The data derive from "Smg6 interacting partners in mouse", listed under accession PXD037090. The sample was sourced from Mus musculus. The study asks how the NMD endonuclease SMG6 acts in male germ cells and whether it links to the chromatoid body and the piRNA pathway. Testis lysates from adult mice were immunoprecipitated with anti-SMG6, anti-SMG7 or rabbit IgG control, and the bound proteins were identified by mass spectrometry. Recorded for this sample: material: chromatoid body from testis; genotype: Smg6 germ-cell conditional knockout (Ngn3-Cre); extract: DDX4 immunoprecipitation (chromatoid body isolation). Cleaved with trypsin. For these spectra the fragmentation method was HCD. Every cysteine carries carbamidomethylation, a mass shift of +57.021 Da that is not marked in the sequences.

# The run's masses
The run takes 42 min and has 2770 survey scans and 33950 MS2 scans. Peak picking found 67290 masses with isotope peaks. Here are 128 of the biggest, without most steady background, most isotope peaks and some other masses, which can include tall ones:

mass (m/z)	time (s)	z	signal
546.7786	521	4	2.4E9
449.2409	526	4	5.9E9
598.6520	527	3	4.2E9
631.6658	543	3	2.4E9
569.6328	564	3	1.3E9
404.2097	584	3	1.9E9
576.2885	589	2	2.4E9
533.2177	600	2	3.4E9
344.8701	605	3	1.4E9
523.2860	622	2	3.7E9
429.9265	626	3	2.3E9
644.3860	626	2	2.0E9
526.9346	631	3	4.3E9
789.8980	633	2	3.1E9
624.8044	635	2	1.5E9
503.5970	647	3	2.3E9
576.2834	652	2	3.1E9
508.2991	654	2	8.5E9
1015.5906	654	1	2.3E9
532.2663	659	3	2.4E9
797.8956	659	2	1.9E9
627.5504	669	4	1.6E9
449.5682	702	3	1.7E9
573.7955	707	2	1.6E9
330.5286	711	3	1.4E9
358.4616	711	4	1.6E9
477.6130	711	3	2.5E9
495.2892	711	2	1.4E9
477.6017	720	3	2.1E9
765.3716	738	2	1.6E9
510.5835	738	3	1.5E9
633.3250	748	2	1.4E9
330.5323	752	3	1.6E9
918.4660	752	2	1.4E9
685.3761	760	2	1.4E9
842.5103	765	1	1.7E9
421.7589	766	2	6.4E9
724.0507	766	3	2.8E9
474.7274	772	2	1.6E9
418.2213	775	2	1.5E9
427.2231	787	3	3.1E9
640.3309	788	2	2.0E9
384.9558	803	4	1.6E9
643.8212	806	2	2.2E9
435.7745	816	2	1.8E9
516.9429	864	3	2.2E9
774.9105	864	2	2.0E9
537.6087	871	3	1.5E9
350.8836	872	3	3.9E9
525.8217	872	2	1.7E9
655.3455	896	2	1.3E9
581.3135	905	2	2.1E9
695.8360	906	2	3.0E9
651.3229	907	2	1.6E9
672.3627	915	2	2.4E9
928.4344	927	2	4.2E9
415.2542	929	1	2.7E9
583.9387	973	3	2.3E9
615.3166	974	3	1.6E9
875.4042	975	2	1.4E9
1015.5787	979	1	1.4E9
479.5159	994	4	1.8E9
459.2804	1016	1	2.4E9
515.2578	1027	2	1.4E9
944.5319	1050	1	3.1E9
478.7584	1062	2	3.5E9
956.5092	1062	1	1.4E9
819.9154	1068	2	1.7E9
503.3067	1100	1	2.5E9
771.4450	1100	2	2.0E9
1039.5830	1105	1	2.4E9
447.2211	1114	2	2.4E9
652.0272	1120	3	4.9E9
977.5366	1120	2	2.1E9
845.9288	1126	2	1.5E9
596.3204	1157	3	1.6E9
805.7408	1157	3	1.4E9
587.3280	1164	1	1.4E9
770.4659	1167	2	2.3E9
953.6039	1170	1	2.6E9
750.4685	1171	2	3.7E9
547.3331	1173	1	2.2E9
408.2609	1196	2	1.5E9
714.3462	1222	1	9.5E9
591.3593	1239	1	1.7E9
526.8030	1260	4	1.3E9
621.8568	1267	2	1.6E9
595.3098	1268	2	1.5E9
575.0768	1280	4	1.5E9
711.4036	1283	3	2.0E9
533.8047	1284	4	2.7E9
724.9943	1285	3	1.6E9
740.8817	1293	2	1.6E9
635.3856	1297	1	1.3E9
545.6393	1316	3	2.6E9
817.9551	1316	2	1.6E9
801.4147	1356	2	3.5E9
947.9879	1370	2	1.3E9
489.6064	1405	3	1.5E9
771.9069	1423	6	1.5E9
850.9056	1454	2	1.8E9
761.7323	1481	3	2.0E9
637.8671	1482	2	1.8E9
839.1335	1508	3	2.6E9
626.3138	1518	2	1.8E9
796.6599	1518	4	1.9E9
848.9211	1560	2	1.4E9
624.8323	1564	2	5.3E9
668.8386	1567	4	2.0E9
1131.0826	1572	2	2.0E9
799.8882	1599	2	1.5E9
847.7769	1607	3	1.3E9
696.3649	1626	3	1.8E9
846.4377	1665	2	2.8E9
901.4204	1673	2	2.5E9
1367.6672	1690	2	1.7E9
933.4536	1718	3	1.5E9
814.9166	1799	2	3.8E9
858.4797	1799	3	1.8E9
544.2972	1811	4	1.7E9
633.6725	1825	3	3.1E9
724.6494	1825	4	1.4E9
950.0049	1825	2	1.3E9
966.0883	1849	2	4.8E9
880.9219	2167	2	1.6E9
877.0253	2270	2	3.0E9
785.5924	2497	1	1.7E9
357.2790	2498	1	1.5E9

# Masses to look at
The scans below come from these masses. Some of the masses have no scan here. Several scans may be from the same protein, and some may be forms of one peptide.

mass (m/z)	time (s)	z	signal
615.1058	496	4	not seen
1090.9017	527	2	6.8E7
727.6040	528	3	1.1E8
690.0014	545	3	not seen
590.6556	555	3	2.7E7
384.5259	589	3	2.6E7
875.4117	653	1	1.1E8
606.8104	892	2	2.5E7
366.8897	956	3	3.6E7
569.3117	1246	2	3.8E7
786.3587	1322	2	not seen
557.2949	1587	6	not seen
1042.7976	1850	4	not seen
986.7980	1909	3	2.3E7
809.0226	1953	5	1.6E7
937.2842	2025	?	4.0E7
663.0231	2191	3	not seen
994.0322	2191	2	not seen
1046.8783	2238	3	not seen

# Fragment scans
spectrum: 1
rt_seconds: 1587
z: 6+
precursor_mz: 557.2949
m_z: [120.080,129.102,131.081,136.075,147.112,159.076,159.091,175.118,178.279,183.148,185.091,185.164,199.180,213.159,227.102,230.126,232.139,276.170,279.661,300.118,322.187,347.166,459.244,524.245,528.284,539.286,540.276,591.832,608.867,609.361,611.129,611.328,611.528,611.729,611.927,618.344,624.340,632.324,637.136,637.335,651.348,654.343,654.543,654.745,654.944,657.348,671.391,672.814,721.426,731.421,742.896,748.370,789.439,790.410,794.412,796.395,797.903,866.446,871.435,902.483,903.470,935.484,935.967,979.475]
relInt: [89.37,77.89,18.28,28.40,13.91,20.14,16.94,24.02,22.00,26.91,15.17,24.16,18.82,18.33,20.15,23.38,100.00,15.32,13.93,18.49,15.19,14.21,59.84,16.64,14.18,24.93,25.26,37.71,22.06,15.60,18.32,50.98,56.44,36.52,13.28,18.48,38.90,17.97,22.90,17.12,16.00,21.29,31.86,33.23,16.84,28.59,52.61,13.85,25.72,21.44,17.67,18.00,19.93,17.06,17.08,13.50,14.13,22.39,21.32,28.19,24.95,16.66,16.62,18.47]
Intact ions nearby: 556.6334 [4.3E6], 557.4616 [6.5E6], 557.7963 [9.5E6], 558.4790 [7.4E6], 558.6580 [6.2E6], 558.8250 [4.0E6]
Interpretation: ASEPAGGPRREDIVDTMVFKPSDVLLVHFR [possible]
Peak assignments:
175.118  y1 +R
322.187  y2 +F
459.244  y3 +H
230.126  y3++
279.661  y4++ +V
671.391  y5 +L
591.832  y10++
159.076  b2 +AS
131.081  a2
300.118  int PSD
120.080  imm(F)

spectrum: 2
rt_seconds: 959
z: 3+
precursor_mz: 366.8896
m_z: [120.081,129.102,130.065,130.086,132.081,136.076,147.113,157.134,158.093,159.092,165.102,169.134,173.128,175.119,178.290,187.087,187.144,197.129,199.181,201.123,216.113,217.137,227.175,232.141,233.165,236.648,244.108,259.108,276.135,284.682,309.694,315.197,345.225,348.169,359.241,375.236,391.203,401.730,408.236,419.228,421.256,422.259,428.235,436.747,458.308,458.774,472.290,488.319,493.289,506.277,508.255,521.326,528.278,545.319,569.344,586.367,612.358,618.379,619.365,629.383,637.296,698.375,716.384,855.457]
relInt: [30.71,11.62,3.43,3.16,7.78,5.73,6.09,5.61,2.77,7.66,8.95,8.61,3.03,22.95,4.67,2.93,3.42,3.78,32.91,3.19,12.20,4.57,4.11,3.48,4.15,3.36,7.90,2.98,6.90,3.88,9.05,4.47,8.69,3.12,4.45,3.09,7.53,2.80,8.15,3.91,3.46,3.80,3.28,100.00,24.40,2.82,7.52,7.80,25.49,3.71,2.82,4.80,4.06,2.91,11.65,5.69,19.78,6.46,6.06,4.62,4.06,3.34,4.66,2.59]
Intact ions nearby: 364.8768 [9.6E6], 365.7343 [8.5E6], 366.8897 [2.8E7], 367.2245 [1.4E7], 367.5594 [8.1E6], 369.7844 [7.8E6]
Interpretation: LIGWGQIRR [confident]
Peak assignments:
175.119  y1 +R
629.383  y5
315.197  y5++
408.236  y6++ +W
436.747  y7++ +G
493.289  y8++ +I
227.175  b2 +LI
158.093  y1-NH3
612.358  y5-NH3
855.457  y7-NH3
428.235  y7-NH3++
199.181  a2
216.113  int GW-CO
244.108  int GW
159.092  imm(W)

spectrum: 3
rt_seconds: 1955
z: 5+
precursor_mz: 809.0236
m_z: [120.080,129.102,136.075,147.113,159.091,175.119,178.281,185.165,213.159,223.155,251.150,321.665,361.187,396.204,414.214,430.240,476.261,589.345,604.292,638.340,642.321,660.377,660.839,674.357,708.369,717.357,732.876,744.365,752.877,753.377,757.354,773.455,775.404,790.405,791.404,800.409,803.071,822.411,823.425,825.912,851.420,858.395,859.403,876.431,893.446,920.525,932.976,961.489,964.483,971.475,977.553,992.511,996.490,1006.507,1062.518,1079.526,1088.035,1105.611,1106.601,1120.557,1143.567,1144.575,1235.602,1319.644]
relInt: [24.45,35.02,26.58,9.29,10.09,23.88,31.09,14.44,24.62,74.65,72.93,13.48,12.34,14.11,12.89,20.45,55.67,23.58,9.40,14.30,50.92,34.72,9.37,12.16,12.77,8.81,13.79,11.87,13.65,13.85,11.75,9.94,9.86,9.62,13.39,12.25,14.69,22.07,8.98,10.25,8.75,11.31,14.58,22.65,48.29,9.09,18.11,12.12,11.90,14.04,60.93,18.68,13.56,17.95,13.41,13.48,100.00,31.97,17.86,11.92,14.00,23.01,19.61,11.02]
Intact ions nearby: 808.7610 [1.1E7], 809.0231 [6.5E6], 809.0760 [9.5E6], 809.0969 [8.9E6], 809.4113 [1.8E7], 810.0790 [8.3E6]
Interpretation: VLTPTQVMNRPSSISWDGLDPGKLYTLVLTDPDAPSR as its M+1 isotope [possible]
Peak assignments:
175.119  y1 +R
430.240  y4 +APS
642.321  y6 +PD
321.665  y6++
757.354  y7 +D
858.395  y8 +T
971.475  y9 +L
213.159  b2 +VL
185.165  a2
136.075  imm(Y)
159.091  imm(W)
859.403  y8 iso1

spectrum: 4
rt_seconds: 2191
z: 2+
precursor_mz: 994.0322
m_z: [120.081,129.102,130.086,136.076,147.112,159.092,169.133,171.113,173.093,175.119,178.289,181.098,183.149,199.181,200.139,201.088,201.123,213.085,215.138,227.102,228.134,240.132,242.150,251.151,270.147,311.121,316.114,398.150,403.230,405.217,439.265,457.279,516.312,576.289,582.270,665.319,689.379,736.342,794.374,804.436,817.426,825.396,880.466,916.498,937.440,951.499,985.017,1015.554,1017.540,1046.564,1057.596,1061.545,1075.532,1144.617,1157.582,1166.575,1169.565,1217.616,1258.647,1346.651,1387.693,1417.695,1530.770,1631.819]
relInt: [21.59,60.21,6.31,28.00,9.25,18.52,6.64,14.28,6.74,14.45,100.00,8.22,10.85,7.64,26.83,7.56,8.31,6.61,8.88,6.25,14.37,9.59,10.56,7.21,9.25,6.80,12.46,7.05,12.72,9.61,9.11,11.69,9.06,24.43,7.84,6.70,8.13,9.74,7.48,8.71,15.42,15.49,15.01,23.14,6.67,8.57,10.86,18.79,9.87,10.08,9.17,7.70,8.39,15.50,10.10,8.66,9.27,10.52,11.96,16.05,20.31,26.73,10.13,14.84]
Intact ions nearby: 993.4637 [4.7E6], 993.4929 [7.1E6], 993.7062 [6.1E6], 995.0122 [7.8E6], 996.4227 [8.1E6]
Interpretation: NIKTIAECLADELINAAK [confident]
Peak assignments:
147.112  y1 +K
403.230  y4 +NAA
516.312  y5 +I
1057.596  y10
1217.616  y11 +C
1346.651  y12 +E
1417.695  y13 +A
1530.770  y14 +I
1631.819  y15 +T
880.466  y16++ +K
228.134  b2 +NI
457.279  b4 +KT
129.102  y1-H2O
130.086  y1-NH3
201.123  y2-NH3
665.319  y12-NH3++
439.265  b4-H2O
200.139  a2
985.017  prec-H2O++
316.114  int ADE

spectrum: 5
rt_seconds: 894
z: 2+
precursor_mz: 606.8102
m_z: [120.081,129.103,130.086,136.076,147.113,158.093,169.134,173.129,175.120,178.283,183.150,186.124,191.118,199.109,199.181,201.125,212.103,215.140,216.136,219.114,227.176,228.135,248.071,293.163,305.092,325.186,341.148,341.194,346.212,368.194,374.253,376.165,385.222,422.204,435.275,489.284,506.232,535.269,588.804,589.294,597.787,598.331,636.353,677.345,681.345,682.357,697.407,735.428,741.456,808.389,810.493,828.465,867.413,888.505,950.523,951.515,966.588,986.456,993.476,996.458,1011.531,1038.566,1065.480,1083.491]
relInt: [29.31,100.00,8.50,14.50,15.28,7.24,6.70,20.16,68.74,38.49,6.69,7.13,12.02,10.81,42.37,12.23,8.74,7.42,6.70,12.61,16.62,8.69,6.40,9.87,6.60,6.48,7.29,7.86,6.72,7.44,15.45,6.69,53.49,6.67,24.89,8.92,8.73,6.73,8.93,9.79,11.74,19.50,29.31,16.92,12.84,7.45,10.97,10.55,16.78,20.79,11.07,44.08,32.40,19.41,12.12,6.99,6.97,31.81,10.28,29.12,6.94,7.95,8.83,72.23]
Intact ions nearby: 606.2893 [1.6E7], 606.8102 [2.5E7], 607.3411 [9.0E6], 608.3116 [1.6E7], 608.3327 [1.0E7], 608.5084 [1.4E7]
Interpretation: IIYNTMMAQK [probable]
Peak assignments:
147.113  y1 +K
346.212  y3 +AQ
986.456  y8
227.176  b2 +II
867.413  b7
129.103  y1-H2O
130.086  y1-NH3
199.181  a2
136.076  imm(Y)

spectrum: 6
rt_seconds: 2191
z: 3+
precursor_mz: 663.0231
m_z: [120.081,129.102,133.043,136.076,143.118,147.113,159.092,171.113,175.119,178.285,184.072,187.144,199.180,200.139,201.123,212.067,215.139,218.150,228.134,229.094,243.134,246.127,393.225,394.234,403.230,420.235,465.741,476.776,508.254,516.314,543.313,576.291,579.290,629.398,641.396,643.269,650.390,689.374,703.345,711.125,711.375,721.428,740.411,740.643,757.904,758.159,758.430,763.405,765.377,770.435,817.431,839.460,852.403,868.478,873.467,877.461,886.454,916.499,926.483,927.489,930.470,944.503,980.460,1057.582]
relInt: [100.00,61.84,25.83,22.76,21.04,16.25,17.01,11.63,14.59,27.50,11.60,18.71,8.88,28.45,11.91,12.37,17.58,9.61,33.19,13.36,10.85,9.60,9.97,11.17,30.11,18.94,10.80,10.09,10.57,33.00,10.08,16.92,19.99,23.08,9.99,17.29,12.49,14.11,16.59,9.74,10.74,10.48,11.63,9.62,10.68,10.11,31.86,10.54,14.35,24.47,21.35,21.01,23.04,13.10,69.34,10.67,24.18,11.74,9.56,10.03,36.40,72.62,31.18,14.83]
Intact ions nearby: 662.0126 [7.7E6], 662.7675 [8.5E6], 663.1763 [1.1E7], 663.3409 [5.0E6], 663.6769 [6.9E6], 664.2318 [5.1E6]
Same neutral mass as scan 4, in a different charge state and at about the same time. Recurring here: scan 4's b2, y1, y4, y5 and y10.
Interpretation: NIKTIAECLADELINAAK [confident]
Peak assignments:
147.113  y1 +K
218.150  y2 +A
403.230  y4 +NA
516.314  y5 +I
629.398  y6 +L
873.467  y8 +DE
944.503  y9 +A
1057.582  y10 +L
228.134  b2 +NI
641.396  b6
770.435  b7 +E
930.470  b8 +C
465.741  b8++
129.102  y1-H2O
201.123  y2-NH3
200.139  a2
133.043  imm(C(cam))

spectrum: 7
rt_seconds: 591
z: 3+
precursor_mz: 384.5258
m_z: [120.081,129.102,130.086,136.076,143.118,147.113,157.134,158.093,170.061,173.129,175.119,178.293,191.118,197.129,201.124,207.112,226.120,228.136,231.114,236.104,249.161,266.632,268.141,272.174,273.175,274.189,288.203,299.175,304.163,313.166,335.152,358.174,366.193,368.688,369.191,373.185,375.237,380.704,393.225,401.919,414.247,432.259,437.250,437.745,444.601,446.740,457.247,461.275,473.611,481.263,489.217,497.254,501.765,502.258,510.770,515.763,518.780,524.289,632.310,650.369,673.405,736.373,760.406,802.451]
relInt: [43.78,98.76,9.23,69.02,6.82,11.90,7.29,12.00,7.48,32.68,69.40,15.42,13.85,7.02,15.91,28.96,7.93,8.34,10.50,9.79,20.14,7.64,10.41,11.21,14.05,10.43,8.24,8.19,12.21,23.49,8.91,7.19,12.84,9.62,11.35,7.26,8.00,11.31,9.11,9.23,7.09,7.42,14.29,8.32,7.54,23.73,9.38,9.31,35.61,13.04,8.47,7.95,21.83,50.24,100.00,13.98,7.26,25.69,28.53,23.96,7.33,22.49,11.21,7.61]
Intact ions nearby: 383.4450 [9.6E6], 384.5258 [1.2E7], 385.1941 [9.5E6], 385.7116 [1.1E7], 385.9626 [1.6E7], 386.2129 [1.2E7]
Interpretation: MQRPDSYVR [confident]
Peak assignments:
175.119  y1 +R
274.189  y2 +V
437.250  y3 +Y
524.289  y4 +S
736.373  y6 +PD
368.688  y6++
446.740  y7++ +R
510.770  y8++ +Q
158.093  y1-NH3
501.765  y8-H2O++
502.258  y8-NH3++
369.191  int RPD
497.254  int QRPD
136.076  imm(Y)

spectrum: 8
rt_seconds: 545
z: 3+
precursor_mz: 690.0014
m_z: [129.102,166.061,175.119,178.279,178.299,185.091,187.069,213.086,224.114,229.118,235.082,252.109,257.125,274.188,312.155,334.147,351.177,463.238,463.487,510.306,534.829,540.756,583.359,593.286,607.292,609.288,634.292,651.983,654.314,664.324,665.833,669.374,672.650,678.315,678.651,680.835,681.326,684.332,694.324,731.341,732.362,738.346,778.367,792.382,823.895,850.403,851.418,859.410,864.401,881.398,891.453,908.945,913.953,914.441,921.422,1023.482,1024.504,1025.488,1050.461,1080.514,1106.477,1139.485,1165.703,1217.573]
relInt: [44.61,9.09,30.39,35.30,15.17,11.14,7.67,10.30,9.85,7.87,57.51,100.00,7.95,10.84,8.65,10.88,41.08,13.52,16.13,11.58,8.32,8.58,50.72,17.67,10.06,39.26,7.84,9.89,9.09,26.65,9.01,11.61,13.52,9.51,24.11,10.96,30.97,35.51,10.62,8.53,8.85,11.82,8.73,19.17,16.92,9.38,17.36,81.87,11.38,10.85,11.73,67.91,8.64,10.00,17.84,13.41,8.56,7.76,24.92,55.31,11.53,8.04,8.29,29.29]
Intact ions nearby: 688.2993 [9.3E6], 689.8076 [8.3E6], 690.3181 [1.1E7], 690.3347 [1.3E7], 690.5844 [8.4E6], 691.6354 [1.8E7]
Interpretation: NHVAGQMLHGGGSKFNSGNR [confident]
Peak assignments:
175.119  y1 +R
694.324  y6
1080.514  y11
540.756  y11++
1217.573  y12 +H
609.288  y12++
665.833  y13++ +L
823.895  y16++ +GQM
859.410  y17++ +A
908.945  y18++ +V
651.983  y19+++ +H
252.109  b2 +NH
351.177  b3 +V
607.292  b6 +AGQ
851.418  b8 +ML
850.403  y17-H2O++
235.082  b2-NH3
334.147  b3-NH3
224.114  a2
257.125  int AGQ

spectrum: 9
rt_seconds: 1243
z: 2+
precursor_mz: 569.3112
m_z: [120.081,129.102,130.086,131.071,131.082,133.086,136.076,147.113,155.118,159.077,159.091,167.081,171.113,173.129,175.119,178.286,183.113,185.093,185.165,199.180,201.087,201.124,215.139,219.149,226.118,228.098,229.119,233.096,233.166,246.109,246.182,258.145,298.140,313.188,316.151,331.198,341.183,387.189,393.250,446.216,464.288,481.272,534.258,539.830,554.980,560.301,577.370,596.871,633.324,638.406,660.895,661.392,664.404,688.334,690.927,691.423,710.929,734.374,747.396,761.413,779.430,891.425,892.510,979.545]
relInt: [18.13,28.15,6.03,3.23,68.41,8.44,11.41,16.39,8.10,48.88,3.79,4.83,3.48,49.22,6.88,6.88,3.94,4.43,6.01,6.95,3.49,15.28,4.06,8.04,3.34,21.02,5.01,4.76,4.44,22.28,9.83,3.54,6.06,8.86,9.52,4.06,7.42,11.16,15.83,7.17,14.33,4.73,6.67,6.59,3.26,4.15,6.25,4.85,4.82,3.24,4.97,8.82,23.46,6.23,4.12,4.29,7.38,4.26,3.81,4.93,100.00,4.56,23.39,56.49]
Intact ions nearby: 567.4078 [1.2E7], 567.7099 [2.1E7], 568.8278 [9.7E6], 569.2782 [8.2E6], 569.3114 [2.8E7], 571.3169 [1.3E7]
Interpretation: SASIDSLAFVK [confident]
Peak assignments:
147.113  y1 +K
246.182  y2 +V
393.250  y3 +F
464.288  y4 +A
577.370  y5 +L
664.404  y6 +S
779.430  y7 +D
892.510  y8 +I
979.545  y9 +S
159.077  b2 +SA
246.109  b3 +S
129.102  y1-H2O
130.086  y1-NH3
761.413  y7-H2O
481.272  y9-H2O++
228.098  b3-H2O
341.183  b4-H2O
131.082  a2
560.301  prec-H2O++
173.129  int SI-CO
183.113  int SI-H2O
201.124  int SI
229.119  int ID
298.140  int SID-H2O
316.151  int SID
387.189  int ASID
120.081  imm(F)

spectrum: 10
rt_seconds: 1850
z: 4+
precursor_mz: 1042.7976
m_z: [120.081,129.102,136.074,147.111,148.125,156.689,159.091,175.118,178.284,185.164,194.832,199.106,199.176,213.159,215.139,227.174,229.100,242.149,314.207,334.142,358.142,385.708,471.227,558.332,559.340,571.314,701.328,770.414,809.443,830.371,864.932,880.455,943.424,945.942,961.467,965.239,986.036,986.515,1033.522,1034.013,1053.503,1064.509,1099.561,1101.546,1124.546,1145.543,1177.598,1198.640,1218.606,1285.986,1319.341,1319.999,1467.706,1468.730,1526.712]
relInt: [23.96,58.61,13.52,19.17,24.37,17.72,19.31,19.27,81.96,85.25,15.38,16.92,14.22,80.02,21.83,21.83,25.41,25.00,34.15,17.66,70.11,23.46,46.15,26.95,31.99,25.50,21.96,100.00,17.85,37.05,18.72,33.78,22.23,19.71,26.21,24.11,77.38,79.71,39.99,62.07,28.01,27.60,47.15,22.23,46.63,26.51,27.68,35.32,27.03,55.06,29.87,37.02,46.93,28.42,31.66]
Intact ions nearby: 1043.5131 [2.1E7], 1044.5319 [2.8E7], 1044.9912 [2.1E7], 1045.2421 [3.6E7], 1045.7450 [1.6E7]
Interpretation: VLTPTQVMNRPSSISWDGLDPGKLYTLVLTDPDAPSRK [possible]
Peak assignments:
147.111  y1 +K
558.332  y5
770.414  y7 +PD
385.708  y7++
1099.561  y10 +LTD
1198.640  y11 +V
986.036  y18++
1319.341  y36+++
213.159  b2 +VL
314.207  b3 +T
129.102  y1-H2O
1177.598  y22-NH3++
1033.522  b19-NH3++
185.164  a2
136.074  imm(Y)
159.091  imm(W)

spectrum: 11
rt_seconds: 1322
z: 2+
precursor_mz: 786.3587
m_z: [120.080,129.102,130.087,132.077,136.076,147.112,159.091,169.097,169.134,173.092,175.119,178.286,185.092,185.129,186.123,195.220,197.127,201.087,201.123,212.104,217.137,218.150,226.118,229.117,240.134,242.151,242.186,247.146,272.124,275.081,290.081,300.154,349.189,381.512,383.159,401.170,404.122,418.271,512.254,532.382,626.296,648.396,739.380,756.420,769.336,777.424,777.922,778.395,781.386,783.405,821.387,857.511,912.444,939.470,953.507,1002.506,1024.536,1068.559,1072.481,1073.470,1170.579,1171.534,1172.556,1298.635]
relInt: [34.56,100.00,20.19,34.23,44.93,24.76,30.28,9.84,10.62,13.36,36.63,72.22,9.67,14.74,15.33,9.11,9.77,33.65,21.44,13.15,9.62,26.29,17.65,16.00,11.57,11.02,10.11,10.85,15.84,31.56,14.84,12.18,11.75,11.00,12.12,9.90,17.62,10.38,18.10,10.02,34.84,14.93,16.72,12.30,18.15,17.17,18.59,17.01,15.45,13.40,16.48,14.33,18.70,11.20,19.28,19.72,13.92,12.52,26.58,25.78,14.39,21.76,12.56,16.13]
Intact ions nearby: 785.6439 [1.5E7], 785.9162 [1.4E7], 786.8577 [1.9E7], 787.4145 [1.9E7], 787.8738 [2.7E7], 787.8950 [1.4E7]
Interpretation: EAAEVCEYAMSLAK [confident]
Peak assignments:
147.112  y1 +K
218.150  y2 +A
418.271  y4 +SL
783.405  y7 +YAM
912.444  y8 +E
1072.481  y9 +C
1171.534  y10 +V
201.087  b2 +EA
272.124  b3 +A
401.170  b4 +E
129.102  y1-H2O
130.087  y1-NH3
201.123  y2-NH3
383.159  b4-H2O
173.092  a2
300.154  int AEV
136.076  imm(Y)

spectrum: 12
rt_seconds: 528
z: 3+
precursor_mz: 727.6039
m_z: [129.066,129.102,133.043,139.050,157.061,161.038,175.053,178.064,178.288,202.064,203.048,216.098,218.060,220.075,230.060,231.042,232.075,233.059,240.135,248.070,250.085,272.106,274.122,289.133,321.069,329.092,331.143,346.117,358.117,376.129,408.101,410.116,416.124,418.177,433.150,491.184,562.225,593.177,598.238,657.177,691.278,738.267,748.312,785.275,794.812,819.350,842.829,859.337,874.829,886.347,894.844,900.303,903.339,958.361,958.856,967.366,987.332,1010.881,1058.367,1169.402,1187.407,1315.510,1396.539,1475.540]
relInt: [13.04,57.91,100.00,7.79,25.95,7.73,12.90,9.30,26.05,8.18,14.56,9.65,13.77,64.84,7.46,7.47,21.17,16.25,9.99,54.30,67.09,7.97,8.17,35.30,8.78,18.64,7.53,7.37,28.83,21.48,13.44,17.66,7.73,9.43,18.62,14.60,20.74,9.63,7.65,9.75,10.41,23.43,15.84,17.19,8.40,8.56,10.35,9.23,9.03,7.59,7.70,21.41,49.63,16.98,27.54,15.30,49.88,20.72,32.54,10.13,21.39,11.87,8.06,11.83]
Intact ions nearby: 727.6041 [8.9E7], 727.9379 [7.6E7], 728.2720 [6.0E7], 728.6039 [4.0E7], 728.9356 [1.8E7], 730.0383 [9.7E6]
Interpretation: CSQGCICKEASDKCSCCA [confident]
Peak assignments:
250.085  y2 +CA
410.116  y3 +C
657.177  y5 +CS
785.275  y6 +K
900.303  y7 +D
987.332  y8 +S
1058.367  y9 +A
1187.407  y10 +E
1315.510  y11 +K
1475.540  y12 +C
738.267  y12++
794.812  y13++ +I
874.829  y14++ +C
903.339  y15++ +G
967.366  y16++ +Q
1010.881  y17++ +S
248.070  b2 +CS
376.129  b3 +Q
433.150  b4 +G
593.177  b5 +C
562.225  b9++
1396.539  b12 +ASD
842.829  b14++ +KC
886.347  b15++ +S
232.075  y2-H2O
1169.402  y10-H2O
958.361  y16-H2O++
958.856  y16-NH3++
230.060  b2-H2O
358.117  b3-H2O
416.124  b4-NH3
133.043  a1
220.075  a2
216.098  int SQ
218.060  int GC
274.122  int CI
289.133  int CK
321.069  int CC
331.143  int GCI
346.117  int QGC
408.101  int CSC
418.177  int CKE

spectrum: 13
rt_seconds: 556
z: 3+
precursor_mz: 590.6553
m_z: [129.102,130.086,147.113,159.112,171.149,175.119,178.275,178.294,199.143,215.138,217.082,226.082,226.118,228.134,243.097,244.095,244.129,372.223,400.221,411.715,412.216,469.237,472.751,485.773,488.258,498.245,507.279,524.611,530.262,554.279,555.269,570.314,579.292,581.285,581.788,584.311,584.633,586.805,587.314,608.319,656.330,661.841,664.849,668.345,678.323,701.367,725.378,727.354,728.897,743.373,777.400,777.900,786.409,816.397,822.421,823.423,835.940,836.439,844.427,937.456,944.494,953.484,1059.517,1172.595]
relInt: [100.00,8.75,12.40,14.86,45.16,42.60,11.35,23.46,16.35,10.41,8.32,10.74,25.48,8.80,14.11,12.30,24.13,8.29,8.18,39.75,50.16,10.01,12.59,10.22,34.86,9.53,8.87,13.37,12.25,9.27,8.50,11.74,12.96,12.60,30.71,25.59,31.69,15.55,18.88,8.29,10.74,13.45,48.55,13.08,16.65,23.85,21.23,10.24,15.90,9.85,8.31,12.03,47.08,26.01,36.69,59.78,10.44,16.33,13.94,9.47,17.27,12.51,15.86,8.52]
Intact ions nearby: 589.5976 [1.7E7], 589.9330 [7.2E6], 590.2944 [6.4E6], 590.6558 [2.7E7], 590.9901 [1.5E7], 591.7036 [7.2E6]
Interpretation: VVDKGVIDKDNVNQAR [confident]
Peak assignments:
175.119  y1 +R
488.258  y4 +NQA
701.367  y6 +NV
816.397  y7 +D
944.494  y8 +K
472.751  y8++
1059.517  y9 +D
530.262  y9++
1172.595  y10 +I
586.805  y10++
664.849  y12++ +GV
728.897  y13++ +K
786.409  y14++ +D
524.611  y14+++
835.940  y15++ +V
199.143  b2 +VV
656.330  y12-NH3++
777.400  y14-H2O++
777.900  y14-NH3++
171.149  a2
400.221  int VDKG
836.439  y15++ iso1

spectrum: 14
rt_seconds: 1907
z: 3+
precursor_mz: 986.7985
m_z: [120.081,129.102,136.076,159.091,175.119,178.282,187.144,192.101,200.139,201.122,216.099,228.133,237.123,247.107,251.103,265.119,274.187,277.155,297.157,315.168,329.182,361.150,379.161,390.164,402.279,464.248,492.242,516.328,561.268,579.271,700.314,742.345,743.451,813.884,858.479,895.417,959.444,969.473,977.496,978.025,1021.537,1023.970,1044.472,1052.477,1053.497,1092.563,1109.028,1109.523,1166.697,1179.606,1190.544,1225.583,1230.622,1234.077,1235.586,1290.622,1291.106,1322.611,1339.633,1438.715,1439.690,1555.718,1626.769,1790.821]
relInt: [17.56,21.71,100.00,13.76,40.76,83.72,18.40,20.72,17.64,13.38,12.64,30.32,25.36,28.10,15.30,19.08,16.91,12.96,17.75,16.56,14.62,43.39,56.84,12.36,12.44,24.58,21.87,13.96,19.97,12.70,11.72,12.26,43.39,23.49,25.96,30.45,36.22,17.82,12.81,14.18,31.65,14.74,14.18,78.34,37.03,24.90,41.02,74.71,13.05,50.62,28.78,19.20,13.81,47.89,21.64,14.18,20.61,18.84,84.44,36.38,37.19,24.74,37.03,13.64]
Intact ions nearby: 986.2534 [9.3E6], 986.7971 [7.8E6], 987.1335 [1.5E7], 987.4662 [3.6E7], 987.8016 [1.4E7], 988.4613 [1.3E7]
Interpretation: YTNLSYIGEGAYGMVCSAYDNLNKVR [confident]
Peak assignments:
175.119  y1 +R
274.187  y2 +V
402.279  y3 +K
516.328  y4 +N
743.451  y6 +NL
858.479  y7 +D
1021.537  y8 +Y
1092.563  y9 +A
1179.606  y10 +S
1339.633  y11 +C
1438.715  y12 +V
1626.769  y14 +GM
813.884  y14++
895.417  y15++ +Y
959.444  y17++ +GA
1023.970  y18++ +E
1052.477  y19++ +G
1109.028  y20++ +I
1190.544  y21++ +Y
1234.077  y22++ +S
1290.622  y23++ +L
265.119  b2 +YT
379.161  b3 +N
492.242  b4 +L
579.271  b5 +S
742.345  b6 +Y
1322.611  y11-NH3
1225.583  y22-NH3++
247.107  b2-H2O
361.150  b3-H2O
561.268  b5-H2O
237.123  a2
464.248  a4
200.139  int NL-CO
201.122  int LS
216.099  int TN
228.133  int NL
251.103  int SY
277.155  int YI
297.157  int NLS-H2O
315.168  int NLS
329.182  int TNL
136.076  imm(Y)
1109.523  y20++ iso1

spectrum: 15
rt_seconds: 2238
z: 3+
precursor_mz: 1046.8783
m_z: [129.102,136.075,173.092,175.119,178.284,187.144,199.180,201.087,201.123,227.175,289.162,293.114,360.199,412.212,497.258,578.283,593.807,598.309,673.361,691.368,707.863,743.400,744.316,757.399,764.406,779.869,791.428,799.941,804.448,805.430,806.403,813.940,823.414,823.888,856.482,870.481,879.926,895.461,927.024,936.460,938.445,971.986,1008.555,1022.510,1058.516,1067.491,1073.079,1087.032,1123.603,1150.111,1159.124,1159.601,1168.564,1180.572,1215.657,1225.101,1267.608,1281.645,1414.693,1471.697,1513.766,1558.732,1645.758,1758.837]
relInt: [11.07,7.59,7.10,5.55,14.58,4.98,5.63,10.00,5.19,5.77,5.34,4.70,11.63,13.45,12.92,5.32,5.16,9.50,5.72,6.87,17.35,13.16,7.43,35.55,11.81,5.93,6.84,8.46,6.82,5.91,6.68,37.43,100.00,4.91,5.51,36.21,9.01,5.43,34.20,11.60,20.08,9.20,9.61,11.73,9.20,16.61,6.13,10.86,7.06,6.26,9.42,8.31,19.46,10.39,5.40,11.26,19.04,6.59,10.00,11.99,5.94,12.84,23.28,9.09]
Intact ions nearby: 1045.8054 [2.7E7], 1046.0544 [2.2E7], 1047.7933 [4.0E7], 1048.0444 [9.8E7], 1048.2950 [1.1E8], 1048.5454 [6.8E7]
Interpretation: unidentified

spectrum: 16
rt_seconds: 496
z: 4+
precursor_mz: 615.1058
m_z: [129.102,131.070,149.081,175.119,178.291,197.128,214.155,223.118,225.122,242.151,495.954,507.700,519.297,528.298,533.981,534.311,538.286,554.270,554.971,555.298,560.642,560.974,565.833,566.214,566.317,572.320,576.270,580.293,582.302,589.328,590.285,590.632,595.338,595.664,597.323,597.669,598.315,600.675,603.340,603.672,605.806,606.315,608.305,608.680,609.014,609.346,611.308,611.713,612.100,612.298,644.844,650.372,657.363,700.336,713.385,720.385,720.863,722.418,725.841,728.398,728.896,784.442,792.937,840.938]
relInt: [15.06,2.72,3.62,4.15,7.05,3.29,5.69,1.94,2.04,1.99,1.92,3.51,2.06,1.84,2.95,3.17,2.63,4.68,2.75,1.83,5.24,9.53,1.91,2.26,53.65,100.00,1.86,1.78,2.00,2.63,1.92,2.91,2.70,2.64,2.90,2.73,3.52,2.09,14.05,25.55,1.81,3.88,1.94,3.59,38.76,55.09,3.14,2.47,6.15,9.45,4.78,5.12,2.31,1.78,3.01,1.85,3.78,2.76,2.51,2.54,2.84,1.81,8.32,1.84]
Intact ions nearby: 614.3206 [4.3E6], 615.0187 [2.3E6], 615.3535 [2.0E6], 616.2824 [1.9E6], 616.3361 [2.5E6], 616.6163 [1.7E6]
Interpretation: QQAVQLNIFTAVLSALKGLAENK as its M+1 isotope [possible]; NVALGEPLRVRVLCCLTFLVK [unlikely]
Peak assignments (best match):
555.298  b5
129.102  y1-H2O
650.372  b6-H2O

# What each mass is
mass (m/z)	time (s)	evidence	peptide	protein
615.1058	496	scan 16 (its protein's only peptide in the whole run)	QQAVQLNIFTAVLSALKGLAENK as its M+1 isotope (only a guess)	Heatr5b, if the peptide is right (rests on one peptide)
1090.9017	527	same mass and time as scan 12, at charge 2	CSQGCICKEASDKCSCCA	Mt2
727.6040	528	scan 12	CSQGCICKEASDKCSCCA	Mt2
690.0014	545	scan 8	NHVAGQMLHGGGSKFNSGNR	Crat
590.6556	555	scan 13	VVDKGVIDKDNVNQAR	Pnma1
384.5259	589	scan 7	MQRPDSYVR	Abhd4
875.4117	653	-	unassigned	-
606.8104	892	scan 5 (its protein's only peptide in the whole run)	IIYNTMMAQK	Predicted gene 1140 (A2BH01) (rests on one peptide)
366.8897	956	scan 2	LIGWGQIRR	Eif2s3y (or a close relative)
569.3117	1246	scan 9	SASIDSLAFVK	Crat
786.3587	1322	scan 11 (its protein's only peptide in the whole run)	EAAEVCEYAMSLAK	Heatr5b (rests on one peptide)
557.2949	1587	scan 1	ASEPAGGPRREDIVDTMVFKPSDVLLVHFR (uncertain)	Atxn2l, if the peptide is right
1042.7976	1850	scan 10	VLTPTQVMNRPSSISWDGLDPGKLYTLVLTDPDAPSRK (uncertain)	Pebp1, if the peptide is right
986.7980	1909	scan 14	YTNLSYIGEGAYGMVCSAYDNLNKVR	Mapk1
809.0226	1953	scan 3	VLTPTQVMNRPSSISWDGLDPGKLYTLVLTDPDAPSR as its M+1 isotope (uncertain)	Pebp1, if the peptide is right
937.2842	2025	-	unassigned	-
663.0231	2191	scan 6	NIKTIAECLADELINAAK	Rps5
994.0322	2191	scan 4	NIKTIAECLADELINAAK	Rps5
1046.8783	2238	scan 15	unassigned	-

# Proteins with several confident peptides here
- Scans 8 and 9: 2 peptides of Carnitine O-acetyltransferase (Crat, P47934). These scans cover residues 302-321 and 470-480 of its 626 residues.